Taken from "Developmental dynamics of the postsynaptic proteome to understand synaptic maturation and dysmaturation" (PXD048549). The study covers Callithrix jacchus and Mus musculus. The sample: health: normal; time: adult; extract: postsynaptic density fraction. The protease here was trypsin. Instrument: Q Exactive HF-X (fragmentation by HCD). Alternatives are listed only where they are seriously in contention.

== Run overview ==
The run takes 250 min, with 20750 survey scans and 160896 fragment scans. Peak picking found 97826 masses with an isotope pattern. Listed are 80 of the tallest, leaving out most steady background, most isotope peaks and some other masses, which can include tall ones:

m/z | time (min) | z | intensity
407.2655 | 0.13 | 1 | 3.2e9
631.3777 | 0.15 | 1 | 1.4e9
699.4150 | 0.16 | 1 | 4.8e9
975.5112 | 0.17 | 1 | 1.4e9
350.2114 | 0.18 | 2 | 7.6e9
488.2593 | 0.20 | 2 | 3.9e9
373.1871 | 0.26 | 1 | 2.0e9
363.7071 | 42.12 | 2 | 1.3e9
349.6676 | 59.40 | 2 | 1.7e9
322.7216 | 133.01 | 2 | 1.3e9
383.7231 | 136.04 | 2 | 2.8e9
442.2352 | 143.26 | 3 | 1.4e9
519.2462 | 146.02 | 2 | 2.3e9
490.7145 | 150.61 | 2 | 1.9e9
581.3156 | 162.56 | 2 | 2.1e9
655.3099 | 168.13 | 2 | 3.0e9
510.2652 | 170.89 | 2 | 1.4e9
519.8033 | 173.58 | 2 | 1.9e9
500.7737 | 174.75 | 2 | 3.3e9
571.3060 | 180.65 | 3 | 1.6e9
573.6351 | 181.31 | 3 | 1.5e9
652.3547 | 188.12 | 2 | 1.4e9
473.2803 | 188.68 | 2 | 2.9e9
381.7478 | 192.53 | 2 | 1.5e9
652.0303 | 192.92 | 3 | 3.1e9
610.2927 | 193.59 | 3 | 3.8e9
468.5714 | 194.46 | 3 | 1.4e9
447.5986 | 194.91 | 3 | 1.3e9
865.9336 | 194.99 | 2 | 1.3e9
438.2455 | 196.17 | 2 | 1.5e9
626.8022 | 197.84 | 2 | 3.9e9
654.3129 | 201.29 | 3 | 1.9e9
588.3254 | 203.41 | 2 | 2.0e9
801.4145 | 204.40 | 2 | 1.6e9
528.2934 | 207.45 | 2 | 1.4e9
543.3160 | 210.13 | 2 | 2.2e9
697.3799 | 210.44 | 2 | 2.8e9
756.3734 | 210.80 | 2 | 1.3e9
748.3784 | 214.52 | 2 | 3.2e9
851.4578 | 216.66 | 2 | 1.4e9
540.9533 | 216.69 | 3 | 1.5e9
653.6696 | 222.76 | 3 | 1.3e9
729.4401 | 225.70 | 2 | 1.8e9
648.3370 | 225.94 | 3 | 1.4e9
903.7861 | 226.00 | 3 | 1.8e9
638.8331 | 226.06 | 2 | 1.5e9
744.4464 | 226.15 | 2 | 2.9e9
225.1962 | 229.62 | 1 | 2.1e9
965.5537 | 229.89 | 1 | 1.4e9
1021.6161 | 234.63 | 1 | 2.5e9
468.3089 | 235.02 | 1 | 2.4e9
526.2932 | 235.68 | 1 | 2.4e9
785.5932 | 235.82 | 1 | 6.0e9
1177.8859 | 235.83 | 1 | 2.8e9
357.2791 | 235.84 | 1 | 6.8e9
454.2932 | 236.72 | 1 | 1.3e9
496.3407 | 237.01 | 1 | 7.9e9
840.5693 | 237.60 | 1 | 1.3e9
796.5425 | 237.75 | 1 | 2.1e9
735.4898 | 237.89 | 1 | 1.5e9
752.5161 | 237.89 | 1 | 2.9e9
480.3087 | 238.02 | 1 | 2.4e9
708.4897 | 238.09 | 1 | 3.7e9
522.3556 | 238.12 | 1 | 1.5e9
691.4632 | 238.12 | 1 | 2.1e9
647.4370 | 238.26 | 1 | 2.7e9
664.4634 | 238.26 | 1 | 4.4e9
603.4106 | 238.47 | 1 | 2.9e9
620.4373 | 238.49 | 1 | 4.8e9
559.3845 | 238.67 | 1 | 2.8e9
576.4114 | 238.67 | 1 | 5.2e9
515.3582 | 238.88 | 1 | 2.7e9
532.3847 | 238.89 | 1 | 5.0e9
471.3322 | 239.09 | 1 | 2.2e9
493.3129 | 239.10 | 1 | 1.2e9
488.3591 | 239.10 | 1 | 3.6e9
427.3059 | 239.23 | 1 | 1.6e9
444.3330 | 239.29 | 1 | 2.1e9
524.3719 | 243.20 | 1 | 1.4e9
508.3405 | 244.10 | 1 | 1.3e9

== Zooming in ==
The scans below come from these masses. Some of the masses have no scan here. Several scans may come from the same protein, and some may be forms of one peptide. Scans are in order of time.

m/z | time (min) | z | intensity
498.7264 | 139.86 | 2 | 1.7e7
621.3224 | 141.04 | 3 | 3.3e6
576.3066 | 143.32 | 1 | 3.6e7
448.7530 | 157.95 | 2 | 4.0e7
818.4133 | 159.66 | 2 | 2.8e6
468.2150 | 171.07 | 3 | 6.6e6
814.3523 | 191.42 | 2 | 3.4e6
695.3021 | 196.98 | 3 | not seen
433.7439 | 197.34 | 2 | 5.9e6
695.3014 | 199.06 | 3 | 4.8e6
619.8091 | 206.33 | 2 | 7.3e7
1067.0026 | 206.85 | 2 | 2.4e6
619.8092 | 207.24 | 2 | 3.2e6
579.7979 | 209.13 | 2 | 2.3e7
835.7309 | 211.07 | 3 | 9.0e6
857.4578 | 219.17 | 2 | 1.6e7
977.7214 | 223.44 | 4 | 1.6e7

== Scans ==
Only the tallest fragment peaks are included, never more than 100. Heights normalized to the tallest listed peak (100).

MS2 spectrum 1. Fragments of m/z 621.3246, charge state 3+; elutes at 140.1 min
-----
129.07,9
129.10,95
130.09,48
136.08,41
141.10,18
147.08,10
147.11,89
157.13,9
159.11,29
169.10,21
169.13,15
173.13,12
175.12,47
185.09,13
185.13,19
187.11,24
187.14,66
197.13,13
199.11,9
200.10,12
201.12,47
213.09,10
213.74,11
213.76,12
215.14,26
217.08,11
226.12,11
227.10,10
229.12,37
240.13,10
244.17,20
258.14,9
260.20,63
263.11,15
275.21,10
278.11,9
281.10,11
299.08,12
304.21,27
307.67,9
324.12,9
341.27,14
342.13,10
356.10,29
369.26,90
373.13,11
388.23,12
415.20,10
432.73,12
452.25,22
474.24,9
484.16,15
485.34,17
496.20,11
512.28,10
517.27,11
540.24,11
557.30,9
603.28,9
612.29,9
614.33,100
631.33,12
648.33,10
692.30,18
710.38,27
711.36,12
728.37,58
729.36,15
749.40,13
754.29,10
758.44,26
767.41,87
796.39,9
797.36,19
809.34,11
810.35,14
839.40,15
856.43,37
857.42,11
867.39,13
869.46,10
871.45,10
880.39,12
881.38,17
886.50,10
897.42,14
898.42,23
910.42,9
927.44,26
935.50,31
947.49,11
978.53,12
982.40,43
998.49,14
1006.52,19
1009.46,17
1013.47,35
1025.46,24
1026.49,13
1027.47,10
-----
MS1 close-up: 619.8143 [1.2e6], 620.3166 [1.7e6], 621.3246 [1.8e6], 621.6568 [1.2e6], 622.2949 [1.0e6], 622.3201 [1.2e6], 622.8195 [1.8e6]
Peak annotations: 175.12 -> y1, 388.23 -> y3, 517.27 -> y4, 614.33 -> y5, 307.67 -> y5²⁺, 728.37 -> y6, 856.43 -> y7, 998.49 -> y9, 369.26 -> b3, 710.38 -> b6, 767.41 -> b7, 432.73 -> b8²⁺, 935.50 -> b9, 1006.52 -> b10, 839.40 -> y7-NH3, 749.40 -> b7-H2O, 729.36 -> b14-NH3²⁺, 341.27 -> a3, 978.53 -> a10, 226.12 -> internal-GPA, 240.13 -> internal-PAA, 324.12 -> internal-PED-H2O, 342.13 -> internal-PED, 496.20 -> internal-PEDGP
What it could be:
1) RVIPEDGPAAQNPENVR	confident

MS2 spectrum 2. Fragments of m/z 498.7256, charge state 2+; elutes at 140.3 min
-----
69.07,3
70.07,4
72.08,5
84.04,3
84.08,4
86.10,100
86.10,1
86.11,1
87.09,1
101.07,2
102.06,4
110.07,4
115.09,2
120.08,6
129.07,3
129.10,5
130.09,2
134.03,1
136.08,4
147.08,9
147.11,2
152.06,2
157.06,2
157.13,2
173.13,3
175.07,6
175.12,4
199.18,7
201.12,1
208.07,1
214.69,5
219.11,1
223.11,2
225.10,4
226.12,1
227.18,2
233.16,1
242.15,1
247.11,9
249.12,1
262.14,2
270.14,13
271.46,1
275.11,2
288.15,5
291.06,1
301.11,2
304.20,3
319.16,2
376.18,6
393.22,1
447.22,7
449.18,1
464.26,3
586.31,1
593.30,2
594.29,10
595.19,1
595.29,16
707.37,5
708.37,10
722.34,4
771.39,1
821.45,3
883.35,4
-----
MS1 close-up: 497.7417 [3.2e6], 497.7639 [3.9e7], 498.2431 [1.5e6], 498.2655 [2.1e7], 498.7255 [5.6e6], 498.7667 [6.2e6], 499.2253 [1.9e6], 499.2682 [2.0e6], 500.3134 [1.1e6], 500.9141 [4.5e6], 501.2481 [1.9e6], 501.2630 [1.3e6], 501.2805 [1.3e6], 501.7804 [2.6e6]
Peak annotations: 175.12 -> y1, 393.22 -> y3, 464.26 -> y4, 593.30 -> y5, 722.34 -> y6, 883.35 -> y7, 275.11 -> b2, 288.15 -> y5-H2O²⁺, 247.11 -> a2, 219.11 -> internal-AF, 291.06 -> internal-C(cm)E, 84.04 -> imm. E-H2O, 86.10 -> imm. L/I, 102.06 -> imm. E, 120.08 -> imm. F
What it could be:
1) IC(cm)EEAFAR	confident
Probable co-eluting peptide: SSIIFAGGDK (2+), giving 147.11 -> y1, 175.07 -> b2, 262.14 -> y2, 319.16 -> y3, 376.18 -> y4, 447.22 -> y5, 594.29 -> y6, 707.37 -> y7

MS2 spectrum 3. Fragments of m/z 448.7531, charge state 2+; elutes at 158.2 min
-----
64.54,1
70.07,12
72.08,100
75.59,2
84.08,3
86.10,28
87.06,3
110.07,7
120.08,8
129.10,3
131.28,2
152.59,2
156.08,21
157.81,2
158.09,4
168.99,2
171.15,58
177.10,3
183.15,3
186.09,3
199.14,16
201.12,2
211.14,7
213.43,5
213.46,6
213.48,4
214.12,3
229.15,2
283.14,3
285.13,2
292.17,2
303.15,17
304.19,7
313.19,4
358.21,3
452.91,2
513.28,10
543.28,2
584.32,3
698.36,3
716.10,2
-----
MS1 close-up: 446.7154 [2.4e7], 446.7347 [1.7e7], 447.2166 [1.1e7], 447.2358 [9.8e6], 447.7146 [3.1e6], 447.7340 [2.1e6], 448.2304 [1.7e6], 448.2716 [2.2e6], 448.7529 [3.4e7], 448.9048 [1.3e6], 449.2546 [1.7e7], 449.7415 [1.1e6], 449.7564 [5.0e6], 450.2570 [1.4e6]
Peak annotations: 156.08 -> y1, 303.15 -> y2, 513.28 -> y4, 584.32 -> y5, 698.36 -> y6, 199.14 -> b2, 313.19 -> b3, 285.13 -> y2-H2O, 171.15 -> a2, 158.09 -> internal-NA-CO, 183.15 -> internal-PI-CO, 186.09 -> internal-NA, 211.14 -> internal-PI, 214.12 -> internal-VN, 283.14 -> internal-NAP, 358.21 -> internal-PIF, 70.07 -> imm. P, 72.08 -> imm. V, 86.10 -> imm. L/I, 87.06 -> imm. N, 110.07 -> imm. H, 120.08 -> imm. F
What it could be:
1) VVNAPIFH	fairly confident

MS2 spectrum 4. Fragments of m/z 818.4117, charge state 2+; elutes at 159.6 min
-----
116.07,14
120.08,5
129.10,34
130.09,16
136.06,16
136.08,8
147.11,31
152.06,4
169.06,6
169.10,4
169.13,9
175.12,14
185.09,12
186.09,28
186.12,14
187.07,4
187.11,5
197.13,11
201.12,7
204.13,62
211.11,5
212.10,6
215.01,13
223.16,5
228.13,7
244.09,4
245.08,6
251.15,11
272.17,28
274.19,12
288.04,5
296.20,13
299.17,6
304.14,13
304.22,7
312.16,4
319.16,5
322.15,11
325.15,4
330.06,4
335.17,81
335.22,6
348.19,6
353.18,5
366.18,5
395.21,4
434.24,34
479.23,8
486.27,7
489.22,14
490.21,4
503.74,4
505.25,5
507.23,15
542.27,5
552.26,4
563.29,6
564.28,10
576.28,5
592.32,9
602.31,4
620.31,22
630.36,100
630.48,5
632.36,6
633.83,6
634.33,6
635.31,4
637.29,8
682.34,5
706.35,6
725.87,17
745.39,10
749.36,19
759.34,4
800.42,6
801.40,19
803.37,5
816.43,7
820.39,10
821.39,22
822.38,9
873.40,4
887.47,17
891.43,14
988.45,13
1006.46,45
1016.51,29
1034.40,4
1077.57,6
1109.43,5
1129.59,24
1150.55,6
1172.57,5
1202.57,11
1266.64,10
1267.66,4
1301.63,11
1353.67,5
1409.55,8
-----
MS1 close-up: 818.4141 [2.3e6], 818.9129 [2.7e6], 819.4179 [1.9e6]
Peak annotations: 147.11 -> y1, 204.13 -> y2, 335.17 -> y3, 434.24 -> y4, 630.36 -> y6, 745.39 -> y7, 816.43 -> y8, 887.47 -> y9, 1016.51 -> y10, 1129.59 -> y11, 1266.64 -> y12, 633.83 -> y12²⁺, 1353.67 -> y13, 725.87 -> y14²⁺, 186.09 -> b2, 507.23 -> b5, 620.31 -> b6, 749.36 -> b7, 820.39 -> b8, 891.43 -> b9, 1006.46 -> b10, 503.74 -> b10²⁺, 552.26 -> b11²⁺, 1202.57 -> b12, 129.10 -> y1-H2O, 130.09 -> y1-NH3, 186.12 -> y2-H2O, 187.11 -> y2-NH3, 169.06 -> b2-NH3, 489.22 -> b5-H2O, 490.21 -> b5-NH3, 602.31 -> b6-H2O, 803.37 -> b8-NH3, 988.45 -> b10-H2O, 479.23 -> a5, 592.32 -> a6, 169.13 -> internal-PV-CO, 185.09 -> internal-PS, 187.07 -> internal-AD, 197.13 -> internal-PV, 212.10 -> internal-NP, 223.16 -> internal-HL-CO, 251.15 -> internal-HL, 296.20 -> internal-PVV, 304.14 -> internal-PSH-H2O, 322.15 -> internal-PSH, 564.28 -> internal-PSHLE, 635.31 -> internal-PSHLEA, 634.33 -> y12²⁺ iso1
What it could be:
1) ANPSHLEAADPVVMGK	confident

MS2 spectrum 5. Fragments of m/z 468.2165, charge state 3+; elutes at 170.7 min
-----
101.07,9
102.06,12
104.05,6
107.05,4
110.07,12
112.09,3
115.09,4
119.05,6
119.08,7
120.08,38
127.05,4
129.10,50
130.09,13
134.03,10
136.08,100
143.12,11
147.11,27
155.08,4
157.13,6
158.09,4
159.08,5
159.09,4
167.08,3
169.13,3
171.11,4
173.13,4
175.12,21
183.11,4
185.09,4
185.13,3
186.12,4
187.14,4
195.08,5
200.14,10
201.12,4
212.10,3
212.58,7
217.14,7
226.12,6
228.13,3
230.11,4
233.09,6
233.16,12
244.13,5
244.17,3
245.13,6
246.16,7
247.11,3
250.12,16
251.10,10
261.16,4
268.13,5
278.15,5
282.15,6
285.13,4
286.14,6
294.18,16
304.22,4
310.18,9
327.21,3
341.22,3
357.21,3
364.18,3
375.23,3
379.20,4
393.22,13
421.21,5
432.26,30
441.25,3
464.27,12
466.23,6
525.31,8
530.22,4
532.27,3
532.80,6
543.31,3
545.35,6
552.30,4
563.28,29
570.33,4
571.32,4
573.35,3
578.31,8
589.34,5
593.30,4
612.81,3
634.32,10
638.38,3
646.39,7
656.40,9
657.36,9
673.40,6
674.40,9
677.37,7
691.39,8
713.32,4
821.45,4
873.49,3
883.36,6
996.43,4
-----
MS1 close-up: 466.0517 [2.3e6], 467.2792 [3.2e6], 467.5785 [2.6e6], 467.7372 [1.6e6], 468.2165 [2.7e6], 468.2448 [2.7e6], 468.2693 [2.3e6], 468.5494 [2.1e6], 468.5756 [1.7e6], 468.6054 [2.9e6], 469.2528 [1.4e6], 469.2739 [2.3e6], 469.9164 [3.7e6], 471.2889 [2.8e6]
Against scan 2, this peptide measures about 406.19 Da heavier. Recurring here: that scan's y1, y3, y4, y5 and y7.
Peak annotations: 175.12 -> y1, 246.16 -> y2, 393.22 -> y3, 464.27 -> y4, 593.30 -> y5, 883.36 -> y7, 996.43 -> y8, 158.09 -> y1-NH3, 251.10 -> a2, 379.20 -> a3, 357.21 -> internal-DKI, 102.06 -> imm. E, 112.09 -> imm. R-NH3, 120.08 -> imm. F, 136.08 -> imm. Y
What it could be:
1) YDKIC(cm)EEAFAR	confident

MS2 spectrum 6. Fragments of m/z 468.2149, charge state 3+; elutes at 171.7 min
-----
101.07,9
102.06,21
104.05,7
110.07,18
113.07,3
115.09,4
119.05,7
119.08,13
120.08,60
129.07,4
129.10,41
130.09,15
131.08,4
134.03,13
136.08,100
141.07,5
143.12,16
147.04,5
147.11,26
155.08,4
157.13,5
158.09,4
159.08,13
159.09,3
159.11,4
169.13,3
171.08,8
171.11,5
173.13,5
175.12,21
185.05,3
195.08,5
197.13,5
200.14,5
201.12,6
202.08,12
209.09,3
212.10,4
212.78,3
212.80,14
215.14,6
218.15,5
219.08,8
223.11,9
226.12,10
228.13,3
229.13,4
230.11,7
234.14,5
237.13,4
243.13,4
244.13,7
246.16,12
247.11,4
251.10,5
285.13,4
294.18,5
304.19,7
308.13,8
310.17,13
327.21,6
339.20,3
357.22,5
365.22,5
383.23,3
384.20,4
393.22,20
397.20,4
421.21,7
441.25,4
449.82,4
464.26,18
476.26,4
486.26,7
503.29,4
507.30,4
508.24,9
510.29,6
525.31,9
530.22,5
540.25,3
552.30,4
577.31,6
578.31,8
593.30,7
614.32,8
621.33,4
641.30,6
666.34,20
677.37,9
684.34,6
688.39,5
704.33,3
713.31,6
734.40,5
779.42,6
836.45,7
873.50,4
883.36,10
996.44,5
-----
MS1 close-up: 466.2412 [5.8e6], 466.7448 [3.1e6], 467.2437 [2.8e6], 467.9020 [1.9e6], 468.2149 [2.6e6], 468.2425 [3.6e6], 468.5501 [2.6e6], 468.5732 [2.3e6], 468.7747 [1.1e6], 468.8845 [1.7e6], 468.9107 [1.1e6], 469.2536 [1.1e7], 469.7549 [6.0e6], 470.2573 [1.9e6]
Same precursor as scan 5. Recurring here: scan 5's y1, y2, y3, y4, y5, y7 and y8.
Peak annotations: 175.12 -> y1, 246.16 -> y2, 393.22 -> y3, 464.26 -> y4, 593.30 -> y5, 883.36 -> y7, 996.44 -> y8, 158.09 -> y1-NH3, 229.13 -> y2-NH3, 704.33 -> y6-H2O, 251.10 -> a2, 102.06 -> imm. E, 120.08 -> imm. F, 136.08 -> imm. Y
What it could be:
1) YDKIC(cm)EEAFAR	confident

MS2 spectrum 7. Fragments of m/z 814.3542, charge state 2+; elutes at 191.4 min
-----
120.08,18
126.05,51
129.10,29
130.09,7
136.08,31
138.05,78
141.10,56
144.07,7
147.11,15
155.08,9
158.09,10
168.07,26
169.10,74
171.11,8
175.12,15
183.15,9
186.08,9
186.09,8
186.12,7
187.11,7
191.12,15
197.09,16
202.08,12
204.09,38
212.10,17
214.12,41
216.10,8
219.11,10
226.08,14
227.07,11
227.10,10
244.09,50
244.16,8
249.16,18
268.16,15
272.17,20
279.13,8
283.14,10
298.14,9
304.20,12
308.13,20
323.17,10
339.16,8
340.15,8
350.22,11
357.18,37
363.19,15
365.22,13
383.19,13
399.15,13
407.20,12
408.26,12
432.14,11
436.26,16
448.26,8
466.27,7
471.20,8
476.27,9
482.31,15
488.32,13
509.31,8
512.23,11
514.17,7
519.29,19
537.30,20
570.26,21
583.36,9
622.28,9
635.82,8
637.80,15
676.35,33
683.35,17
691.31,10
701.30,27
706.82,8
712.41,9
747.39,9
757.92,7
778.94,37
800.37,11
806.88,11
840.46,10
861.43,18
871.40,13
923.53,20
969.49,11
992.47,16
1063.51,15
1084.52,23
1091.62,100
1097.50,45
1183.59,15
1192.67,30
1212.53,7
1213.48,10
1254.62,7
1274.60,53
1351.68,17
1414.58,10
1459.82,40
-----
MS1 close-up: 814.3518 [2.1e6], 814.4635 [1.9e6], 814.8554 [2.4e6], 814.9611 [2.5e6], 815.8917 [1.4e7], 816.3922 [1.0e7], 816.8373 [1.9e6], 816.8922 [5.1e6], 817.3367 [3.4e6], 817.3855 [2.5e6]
Peak annotations: 147.11 -> y1, 308.13 -> y2, 407.20 -> y3, 570.26 -> y4, 701.30 -> y5, 800.37 -> y6, 871.40 -> y7, 1097.50 -> y9, 1212.53 -> y10, 1414.58 -> y12, 214.12 -> b2, 129.10 -> y1-H2O, 130.09 -> y1-NH3, 197.09 -> b2-NH3, 283.14 -> b3-H2O, 399.15 -> b4-NH3, 514.17 -> b5-NH3, 186.12 -> a2, 136.08 -> imm. Y
What it could be:
1) VNSDDPEAVMYVC(cm)K	confident

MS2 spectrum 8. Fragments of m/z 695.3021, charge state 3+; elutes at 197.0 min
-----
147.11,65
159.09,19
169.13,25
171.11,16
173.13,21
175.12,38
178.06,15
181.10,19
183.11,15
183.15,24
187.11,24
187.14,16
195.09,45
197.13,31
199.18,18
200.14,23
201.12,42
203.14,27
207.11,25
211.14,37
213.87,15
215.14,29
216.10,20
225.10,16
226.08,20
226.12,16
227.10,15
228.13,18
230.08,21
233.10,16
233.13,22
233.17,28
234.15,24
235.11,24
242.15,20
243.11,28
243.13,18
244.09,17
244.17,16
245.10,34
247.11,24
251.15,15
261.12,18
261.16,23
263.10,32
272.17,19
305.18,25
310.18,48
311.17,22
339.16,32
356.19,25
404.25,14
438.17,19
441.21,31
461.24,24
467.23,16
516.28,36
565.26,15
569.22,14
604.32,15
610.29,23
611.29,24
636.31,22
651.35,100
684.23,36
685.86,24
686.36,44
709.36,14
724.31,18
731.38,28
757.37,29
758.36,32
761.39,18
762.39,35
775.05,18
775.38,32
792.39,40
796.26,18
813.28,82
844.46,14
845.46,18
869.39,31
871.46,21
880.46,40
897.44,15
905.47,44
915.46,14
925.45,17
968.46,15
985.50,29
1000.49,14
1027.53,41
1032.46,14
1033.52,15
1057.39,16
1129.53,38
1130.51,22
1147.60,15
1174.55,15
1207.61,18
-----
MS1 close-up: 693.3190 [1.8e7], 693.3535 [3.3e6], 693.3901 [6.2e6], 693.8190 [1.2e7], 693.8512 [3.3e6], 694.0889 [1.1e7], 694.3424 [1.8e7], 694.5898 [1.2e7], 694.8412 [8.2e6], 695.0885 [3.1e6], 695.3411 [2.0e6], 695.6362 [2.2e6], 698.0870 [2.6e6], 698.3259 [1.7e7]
Peak annotations: 147.11 -> y1, 310.18 -> y2, 441.21 -> y3, 651.35 -> y5, 880.46 -> y7, 1027.53 -> y8, 1174.55 -> y9, 636.31 -> y10²⁺, 195.09 -> b2, 438.17 -> b4, 569.22 -> b5, 684.23 -> b6, 813.28 -> b7, 1057.39 -> b9, 762.39 -> y6-NH3, 1207.61 -> y10-CH4SO, 604.32 -> y10-CH4SO²⁺, 796.26 -> b7-NH3
What it could be:
1) GHNEMDEPM(ox)FTQPLMYK	confident

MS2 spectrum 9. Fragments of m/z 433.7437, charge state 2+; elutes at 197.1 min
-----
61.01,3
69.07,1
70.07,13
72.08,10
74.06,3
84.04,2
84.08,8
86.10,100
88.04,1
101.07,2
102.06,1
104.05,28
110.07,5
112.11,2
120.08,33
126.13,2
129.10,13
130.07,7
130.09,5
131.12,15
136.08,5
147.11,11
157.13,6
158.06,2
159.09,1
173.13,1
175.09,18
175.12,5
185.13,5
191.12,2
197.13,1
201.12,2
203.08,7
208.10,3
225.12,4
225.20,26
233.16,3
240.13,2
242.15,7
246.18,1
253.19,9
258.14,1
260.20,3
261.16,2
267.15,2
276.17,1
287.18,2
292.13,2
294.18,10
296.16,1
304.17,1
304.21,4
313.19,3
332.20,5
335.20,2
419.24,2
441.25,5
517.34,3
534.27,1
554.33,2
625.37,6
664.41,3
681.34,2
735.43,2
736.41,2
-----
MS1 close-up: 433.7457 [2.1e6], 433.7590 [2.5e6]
Peak annotations: 147.11 -> y1, 260.20 -> y2, 517.34 -> y5, 664.41 -> y6, 735.43 -> y7, 203.08 -> b2, 129.10 -> y1-H2O, 130.09 -> y1-NH3, 175.09 -> a2, 173.13 -> internal-SL-CO, 201.12 -> internal-SL, 240.13 -> internal-GSL-H2O, 258.14 -> internal-GSL, 292.13 -> internal-FGS, 84.08 -> imm. K-NH3, 86.10 -> imm. L/I, 104.05 -> imm. M, 120.08 -> imm. F
What it could be:
1) MAFGSLLK	leaning

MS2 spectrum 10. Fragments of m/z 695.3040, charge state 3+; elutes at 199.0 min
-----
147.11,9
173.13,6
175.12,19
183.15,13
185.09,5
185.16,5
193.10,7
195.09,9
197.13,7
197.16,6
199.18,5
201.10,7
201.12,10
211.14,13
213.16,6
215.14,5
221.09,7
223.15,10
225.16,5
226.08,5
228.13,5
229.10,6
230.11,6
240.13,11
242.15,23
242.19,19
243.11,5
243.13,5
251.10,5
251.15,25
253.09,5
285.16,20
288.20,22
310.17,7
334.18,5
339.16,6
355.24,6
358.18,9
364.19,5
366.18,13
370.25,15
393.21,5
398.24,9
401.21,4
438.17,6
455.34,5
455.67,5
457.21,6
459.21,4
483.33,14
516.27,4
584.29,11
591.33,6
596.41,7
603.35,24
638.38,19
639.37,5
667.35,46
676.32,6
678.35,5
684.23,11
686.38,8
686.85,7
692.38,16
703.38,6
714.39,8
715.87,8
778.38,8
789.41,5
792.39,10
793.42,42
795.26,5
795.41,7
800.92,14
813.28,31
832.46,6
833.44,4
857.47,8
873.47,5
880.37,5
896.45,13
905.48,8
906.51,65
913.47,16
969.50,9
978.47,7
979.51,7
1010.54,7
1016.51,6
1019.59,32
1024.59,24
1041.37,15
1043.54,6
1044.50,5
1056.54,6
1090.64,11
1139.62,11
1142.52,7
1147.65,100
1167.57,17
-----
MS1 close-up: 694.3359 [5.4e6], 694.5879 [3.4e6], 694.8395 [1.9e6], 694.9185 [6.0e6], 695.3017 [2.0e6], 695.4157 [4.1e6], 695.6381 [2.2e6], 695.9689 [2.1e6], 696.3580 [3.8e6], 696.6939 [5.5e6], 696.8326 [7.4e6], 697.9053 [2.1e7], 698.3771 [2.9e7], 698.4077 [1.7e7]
Same precursor as scan 8, but 2 min later. A modification may sit on another residue here, which would move the fragments between the two sites. The peaks in common include scan 8's b2, b4, b6, b7, y1 and y2.
Peak annotations: 147.11 -> y1, 310.17 -> y2, 457.21 -> y3, 667.35 -> y5, 334.18 -> y5²⁺, 795.41 -> y6, 896.45 -> y7, 1043.54 -> y8, 195.09 -> b2, 438.17 -> b4, 684.23 -> b6, 813.28 -> b7, 455.67 -> b8²⁺, 1041.37 -> b9, 393.21 -> y3-CH4SO, 603.35 -> y5-CH4SO, 778.38 -> y6-NH3, 832.46 -> y7-CH4SO, 795.26 -> b7-H2O
What it could be:
1) GHNEMDEPMFTQPLM(ox)YK	confident

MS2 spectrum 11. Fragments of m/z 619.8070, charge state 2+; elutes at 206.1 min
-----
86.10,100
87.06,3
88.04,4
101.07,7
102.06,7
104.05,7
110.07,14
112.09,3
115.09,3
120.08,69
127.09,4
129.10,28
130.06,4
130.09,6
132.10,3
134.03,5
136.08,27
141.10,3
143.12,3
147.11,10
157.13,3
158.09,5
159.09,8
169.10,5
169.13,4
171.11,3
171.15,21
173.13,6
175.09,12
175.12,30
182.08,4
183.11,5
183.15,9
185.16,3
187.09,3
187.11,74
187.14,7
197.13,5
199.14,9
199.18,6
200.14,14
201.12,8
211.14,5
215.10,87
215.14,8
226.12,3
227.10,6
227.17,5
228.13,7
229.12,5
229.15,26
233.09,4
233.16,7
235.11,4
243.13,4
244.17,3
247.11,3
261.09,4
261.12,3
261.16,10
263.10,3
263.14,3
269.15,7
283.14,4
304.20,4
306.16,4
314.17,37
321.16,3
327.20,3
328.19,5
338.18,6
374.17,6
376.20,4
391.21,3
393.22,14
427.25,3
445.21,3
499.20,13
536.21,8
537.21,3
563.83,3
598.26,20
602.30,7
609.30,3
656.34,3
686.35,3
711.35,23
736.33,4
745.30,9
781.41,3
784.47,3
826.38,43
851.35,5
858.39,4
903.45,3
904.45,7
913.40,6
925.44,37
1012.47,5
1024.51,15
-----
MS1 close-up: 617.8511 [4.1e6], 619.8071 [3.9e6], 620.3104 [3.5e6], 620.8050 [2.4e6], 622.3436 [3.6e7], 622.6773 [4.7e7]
Peak annotations: 175.12 -> y1, 338.18 -> y2, 499.20 -> y3, 598.26 -> y4, 711.35 -> y5, 826.38 -> y6, 925.44 -> y7, 1024.51 -> y8, 215.10 -> b2, 314.17 -> b3, 158.09 -> y1-NH3, 321.16 -> y2-NH3, 88.04 -> a1, 187.11 -> a2, 171.15 -> internal-VV-CO, 199.14 -> internal-VV, 201.12 -> internal-DL-CO, 229.12 -> internal-DL, 233.09 -> internal-VC(cm)-CO, 261.09 -> internal-VC(cm), 328.19 -> internal-VDL, 427.25 -> internal-VVDL, 86.10 -> imm. L/I, 112.09 -> imm. R-NH3, 136.08 -> imm. Y
What it could be:
1) DVVVDLVC(cm)YR	confident

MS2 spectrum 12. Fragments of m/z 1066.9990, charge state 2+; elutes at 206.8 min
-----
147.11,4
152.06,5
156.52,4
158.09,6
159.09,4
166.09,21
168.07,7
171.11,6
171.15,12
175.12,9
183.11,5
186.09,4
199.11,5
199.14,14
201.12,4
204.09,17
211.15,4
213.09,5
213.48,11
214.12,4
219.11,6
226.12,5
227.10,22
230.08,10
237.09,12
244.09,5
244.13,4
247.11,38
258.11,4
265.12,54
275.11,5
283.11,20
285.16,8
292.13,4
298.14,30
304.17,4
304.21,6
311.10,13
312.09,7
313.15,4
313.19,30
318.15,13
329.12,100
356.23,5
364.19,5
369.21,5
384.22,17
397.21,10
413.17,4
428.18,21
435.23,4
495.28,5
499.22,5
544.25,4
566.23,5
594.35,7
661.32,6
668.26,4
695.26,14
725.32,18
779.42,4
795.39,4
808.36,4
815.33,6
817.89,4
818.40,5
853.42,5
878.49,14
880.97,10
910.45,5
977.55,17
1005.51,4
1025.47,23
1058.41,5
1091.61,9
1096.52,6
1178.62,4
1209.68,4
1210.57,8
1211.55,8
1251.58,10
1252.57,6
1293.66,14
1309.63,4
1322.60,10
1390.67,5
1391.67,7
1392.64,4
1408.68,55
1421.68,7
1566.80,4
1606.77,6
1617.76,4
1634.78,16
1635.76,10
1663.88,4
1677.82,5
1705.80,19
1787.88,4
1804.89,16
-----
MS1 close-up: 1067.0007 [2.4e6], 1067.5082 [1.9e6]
Peak annotations: 329.12 -> y2, 428.18 -> y3, 499.22 -> y4, 725.32 -> y6, 199.14 -> b2, 313.19 -> b3, 384.22 -> b4, 594.35 -> b6, 878.49 -> b8, 977.55 -> b9, 1091.61 -> b10, 1178.62 -> b11, 1293.66 -> b12, 1408.68 -> b13, 1634.78 -> b15, 817.89 -> b15²⁺, 1705.80 -> b16, 853.42 -> b16²⁺, 1804.89 -> b17, 265.12 -> y2-CH4SO, 311.10 -> y2-H2O, 364.19 -> y3-CH4SO, 661.32 -> y6-CH4SO, 1390.67 -> b13-H2O, 1391.67 -> b13-NH3, 1617.76 -> b15-NH3, 1787.88 -> b17-NH3, 171.15 -> a2, 1677.82 -> a16, 298.14 -> internal-PEA, 318.15 -> internal-AVM(ox), 397.21 -> internal-PEAV, 544.25 -> internal-PEAVM(ox), 818.40 -> b15²⁺ iso1
What it could be:
1) VVNAPIFHVNSDDPEAVM(ox)Y	confident

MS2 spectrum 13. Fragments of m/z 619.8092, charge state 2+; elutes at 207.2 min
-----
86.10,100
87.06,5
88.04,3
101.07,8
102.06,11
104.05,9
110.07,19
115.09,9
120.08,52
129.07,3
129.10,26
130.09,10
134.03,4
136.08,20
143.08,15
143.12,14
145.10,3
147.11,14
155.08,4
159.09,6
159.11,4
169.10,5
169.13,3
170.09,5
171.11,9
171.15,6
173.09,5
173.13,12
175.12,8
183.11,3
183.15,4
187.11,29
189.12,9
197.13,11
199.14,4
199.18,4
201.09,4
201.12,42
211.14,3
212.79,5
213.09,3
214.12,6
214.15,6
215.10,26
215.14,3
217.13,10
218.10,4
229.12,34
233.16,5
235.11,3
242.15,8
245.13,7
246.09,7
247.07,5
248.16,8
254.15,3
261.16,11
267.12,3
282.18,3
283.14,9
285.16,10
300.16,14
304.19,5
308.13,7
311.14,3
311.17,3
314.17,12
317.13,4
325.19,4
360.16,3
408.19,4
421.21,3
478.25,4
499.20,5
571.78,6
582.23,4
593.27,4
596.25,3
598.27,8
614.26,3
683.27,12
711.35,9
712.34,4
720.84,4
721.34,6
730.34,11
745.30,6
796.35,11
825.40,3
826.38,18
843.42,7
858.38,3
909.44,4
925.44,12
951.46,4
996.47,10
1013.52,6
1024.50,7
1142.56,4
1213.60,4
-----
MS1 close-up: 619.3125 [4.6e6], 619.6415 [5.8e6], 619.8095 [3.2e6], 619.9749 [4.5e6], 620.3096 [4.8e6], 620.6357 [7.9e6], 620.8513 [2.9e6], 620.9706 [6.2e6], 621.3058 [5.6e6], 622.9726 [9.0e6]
Same precursor as scan 11. Shared peaks include that scan's b2, b3, y1, y3, y4, y5, y6 and y7.
Peak annotations: 175.12 -> y1, 499.20 -> y3, 598.27 -> y4, 711.35 -> y5, 826.38 -> y6, 925.44 -> y7, 215.10 -> b2, 314.17 -> b3, 88.04 -> a1, 187.11 -> a2, 86.10 -> imm. L/I, 136.08 -> imm. Y
What it could be:
1) DVVVDLVC(cm)YR	confident

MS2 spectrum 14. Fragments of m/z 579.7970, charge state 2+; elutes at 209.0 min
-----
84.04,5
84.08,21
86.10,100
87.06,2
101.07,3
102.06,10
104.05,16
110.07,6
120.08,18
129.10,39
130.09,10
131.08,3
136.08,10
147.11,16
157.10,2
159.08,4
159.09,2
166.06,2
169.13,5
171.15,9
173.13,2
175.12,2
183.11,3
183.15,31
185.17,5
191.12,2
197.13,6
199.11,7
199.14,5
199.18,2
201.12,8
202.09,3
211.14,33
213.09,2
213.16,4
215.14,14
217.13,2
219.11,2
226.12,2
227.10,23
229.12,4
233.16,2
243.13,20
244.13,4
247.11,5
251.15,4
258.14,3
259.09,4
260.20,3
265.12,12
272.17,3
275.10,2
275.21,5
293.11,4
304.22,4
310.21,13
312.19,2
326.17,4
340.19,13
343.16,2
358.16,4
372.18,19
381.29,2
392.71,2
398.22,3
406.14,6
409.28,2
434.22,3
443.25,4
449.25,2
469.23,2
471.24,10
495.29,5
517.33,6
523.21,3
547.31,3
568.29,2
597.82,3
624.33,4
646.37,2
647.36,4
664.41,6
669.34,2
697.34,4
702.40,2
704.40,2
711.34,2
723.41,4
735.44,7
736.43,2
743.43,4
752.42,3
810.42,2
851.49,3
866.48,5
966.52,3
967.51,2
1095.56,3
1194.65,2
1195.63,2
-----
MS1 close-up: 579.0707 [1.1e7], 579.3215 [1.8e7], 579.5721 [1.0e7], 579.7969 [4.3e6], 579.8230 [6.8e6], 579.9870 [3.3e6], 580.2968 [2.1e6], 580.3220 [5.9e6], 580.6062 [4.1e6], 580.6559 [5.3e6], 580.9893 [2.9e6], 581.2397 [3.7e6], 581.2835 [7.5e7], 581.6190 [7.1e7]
Peak annotations: 147.11 -> y1, 260.20 -> y2, 517.33 -> y5, 664.41 -> y6, 735.44 -> y7, 866.48 -> y8, 293.11 -> b2, 129.10 -> y1-H2O, 130.09 -> y1-NH3, 275.10 -> b2-H2O, 406.14 -> b3-H2O, 102.06 -> a1, 265.12 -> a2, 258.14 -> internal-GSL, 84.04 -> imm. E-H2O, 84.08 -> imm. K-NH3, 86.10 -> imm. L/I, 104.05 -> imm. M, 120.08 -> imm. F, 136.08 -> imm. Y
What it could be:
1) EYMAFGSLLK	fairly confident

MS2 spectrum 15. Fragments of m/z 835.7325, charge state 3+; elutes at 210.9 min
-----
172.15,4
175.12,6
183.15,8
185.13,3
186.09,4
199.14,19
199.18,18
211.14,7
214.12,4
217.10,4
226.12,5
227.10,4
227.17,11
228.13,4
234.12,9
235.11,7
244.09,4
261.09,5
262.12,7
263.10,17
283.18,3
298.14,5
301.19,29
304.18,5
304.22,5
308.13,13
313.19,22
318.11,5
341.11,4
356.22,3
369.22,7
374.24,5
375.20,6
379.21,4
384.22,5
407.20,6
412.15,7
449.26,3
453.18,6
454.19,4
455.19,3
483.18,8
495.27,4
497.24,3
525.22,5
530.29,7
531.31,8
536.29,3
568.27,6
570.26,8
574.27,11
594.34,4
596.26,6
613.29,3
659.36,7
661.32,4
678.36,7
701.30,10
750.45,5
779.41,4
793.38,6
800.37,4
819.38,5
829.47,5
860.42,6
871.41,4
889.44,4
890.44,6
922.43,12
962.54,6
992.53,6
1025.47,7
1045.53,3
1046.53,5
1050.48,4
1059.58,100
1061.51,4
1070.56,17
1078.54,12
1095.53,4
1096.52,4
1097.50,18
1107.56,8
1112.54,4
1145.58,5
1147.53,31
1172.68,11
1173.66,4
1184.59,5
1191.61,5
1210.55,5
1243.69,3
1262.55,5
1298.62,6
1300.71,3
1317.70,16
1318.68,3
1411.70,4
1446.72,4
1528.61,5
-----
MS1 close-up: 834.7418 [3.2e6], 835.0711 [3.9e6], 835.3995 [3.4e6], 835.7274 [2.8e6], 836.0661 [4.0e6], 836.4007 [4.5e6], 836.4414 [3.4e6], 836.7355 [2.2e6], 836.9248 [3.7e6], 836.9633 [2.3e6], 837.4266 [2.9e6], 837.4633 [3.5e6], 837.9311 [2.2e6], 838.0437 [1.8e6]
Against scan 7, the neutral mass is about 877.48 Da heavier. Recurring here: scan 7's y2, y3, y4, y5, y6, y7 and y9.
Peak annotations: 308.13 -> y2, 407.20 -> y3, 570.26 -> y4, 701.30 -> y5, 800.37 -> y6, 871.41 -> y7, 1097.50 -> y9, 199.14 -> b2, 313.19 -> b3, 384.22 -> b4
What it could be:
1) VVNAPIFHVNSDDPEAVMYVC(cm)K	fairly confident

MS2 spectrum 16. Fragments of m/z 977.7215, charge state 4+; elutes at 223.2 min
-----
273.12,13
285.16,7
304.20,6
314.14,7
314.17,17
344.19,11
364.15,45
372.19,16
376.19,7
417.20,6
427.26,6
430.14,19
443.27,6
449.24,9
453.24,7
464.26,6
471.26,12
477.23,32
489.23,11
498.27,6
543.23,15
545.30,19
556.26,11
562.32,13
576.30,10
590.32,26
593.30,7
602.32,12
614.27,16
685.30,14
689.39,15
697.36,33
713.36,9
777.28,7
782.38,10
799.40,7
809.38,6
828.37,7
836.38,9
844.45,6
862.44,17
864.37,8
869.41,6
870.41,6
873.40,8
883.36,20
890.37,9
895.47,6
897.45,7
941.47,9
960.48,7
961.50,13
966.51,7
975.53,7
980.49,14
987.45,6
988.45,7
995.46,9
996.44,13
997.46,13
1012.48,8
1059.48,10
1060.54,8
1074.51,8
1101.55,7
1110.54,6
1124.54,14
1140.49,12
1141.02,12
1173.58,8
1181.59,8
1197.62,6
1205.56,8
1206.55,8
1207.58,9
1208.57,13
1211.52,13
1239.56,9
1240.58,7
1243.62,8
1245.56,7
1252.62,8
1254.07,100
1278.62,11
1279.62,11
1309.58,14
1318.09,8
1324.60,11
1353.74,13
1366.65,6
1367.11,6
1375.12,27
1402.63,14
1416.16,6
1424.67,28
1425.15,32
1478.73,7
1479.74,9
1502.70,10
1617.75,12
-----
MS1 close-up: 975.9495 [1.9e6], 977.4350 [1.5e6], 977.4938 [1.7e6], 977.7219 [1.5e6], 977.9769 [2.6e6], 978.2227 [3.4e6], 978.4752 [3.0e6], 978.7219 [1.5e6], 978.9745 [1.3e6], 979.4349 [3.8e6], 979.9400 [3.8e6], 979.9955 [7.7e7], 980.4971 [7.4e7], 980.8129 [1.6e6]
Relative to scan 5, the neutral mass is about 2505.23 Da heavier. Recurring here: scan 5's y4, y5, y7 and y8.
Peak annotations: 464.26 -> y4, 593.30 -> y5, 883.36 -> y7, 996.44 -> y8, 1124.54 -> y9, 1239.56 -> y10, 1402.63 -> y11, 1617.75 -> y13, 809.38 -> y13²⁺, 1059.48 -> y17²⁺, 1141.02 -> y18²⁺, 1205.56 -> y19²⁺, 1254.07 -> y20²⁺, 836.38 -> y20³⁺, 1318.09 -> y21²⁺, 1375.12 -> y22²⁺, 1424.67 -> y23²⁺, 1502.70 -> y25²⁺, 364.15 -> b3, 477.23 -> b4, 590.32 -> b5, 689.39 -> b6, 961.50 -> b9, 376.19 -> y3-NH3, 1245.56 -> y20-NH3²⁺, 1309.58 -> y21-NH3²⁺, 1416.16 -> y23-NH3²⁺, 449.24 -> a4, 562.32 -> a5, 273.12 -> internal-SQG, 285.16 -> internal-QGV, 314.17 -> internal-AEL, 372.19 -> internal-VSQG
What it could be:
1) YAELLVSQGVVNQPEYEEEISKYDKIC(cm)EEAFAR	confident

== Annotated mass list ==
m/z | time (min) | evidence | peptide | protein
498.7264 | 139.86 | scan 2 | IC(cm)EEAFAR | OGDH
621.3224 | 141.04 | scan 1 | RVIPEDGPAAQNPENVR | OGDH
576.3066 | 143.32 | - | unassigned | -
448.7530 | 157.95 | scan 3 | VVNAPIFH | OGDH
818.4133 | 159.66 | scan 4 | ANPSHLEAADPVVMGK | OGDH
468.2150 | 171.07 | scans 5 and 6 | YDKIC(cm)EEAFAR | OGDH
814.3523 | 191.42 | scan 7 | VNSDDPEAVMYVC(cm)K | OGDH
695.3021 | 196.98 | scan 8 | GHNEMDEPM(ox)FTQPLMYK | OGDH
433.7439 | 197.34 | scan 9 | MAFGSLLK (uncertain) | OGDH, if the peptide is right
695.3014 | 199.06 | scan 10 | GHNEMDEPMFTQPLM(ox)YK | OGDH
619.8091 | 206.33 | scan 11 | DVVVDLVC(cm)YR | OGDH
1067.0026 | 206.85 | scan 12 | VVNAPIFHVNSDDPEAVM(ox)Y | OGDH
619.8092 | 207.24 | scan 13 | DVVVDLVC(cm)YR | OGDH
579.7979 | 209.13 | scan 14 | EYMAFGSLLK | OGDH
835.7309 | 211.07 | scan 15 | VVNAPIFHVNSDDPEAVMYVC(cm)K | OGDH
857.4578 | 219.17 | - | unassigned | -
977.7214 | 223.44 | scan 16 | YAELLVSQGVVNQPEYEEEISKYDKIC(cm)EEAFAR | OGDH

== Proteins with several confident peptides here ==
- Scans 1, 2, 3, 4, 5, 6, 7, 8, 10, 11, 12, 13, 14, 15 and 16: 12 peptides of 2-oxoglutarate dehydrogenase complex component E1 (OGDH, F6WZI4). These scans cover residues 387-402, 482-503, 515-524, 527-543, 555-587, 672-681 and 898-914 of its 1038 residues. Scan 9 may belong here too.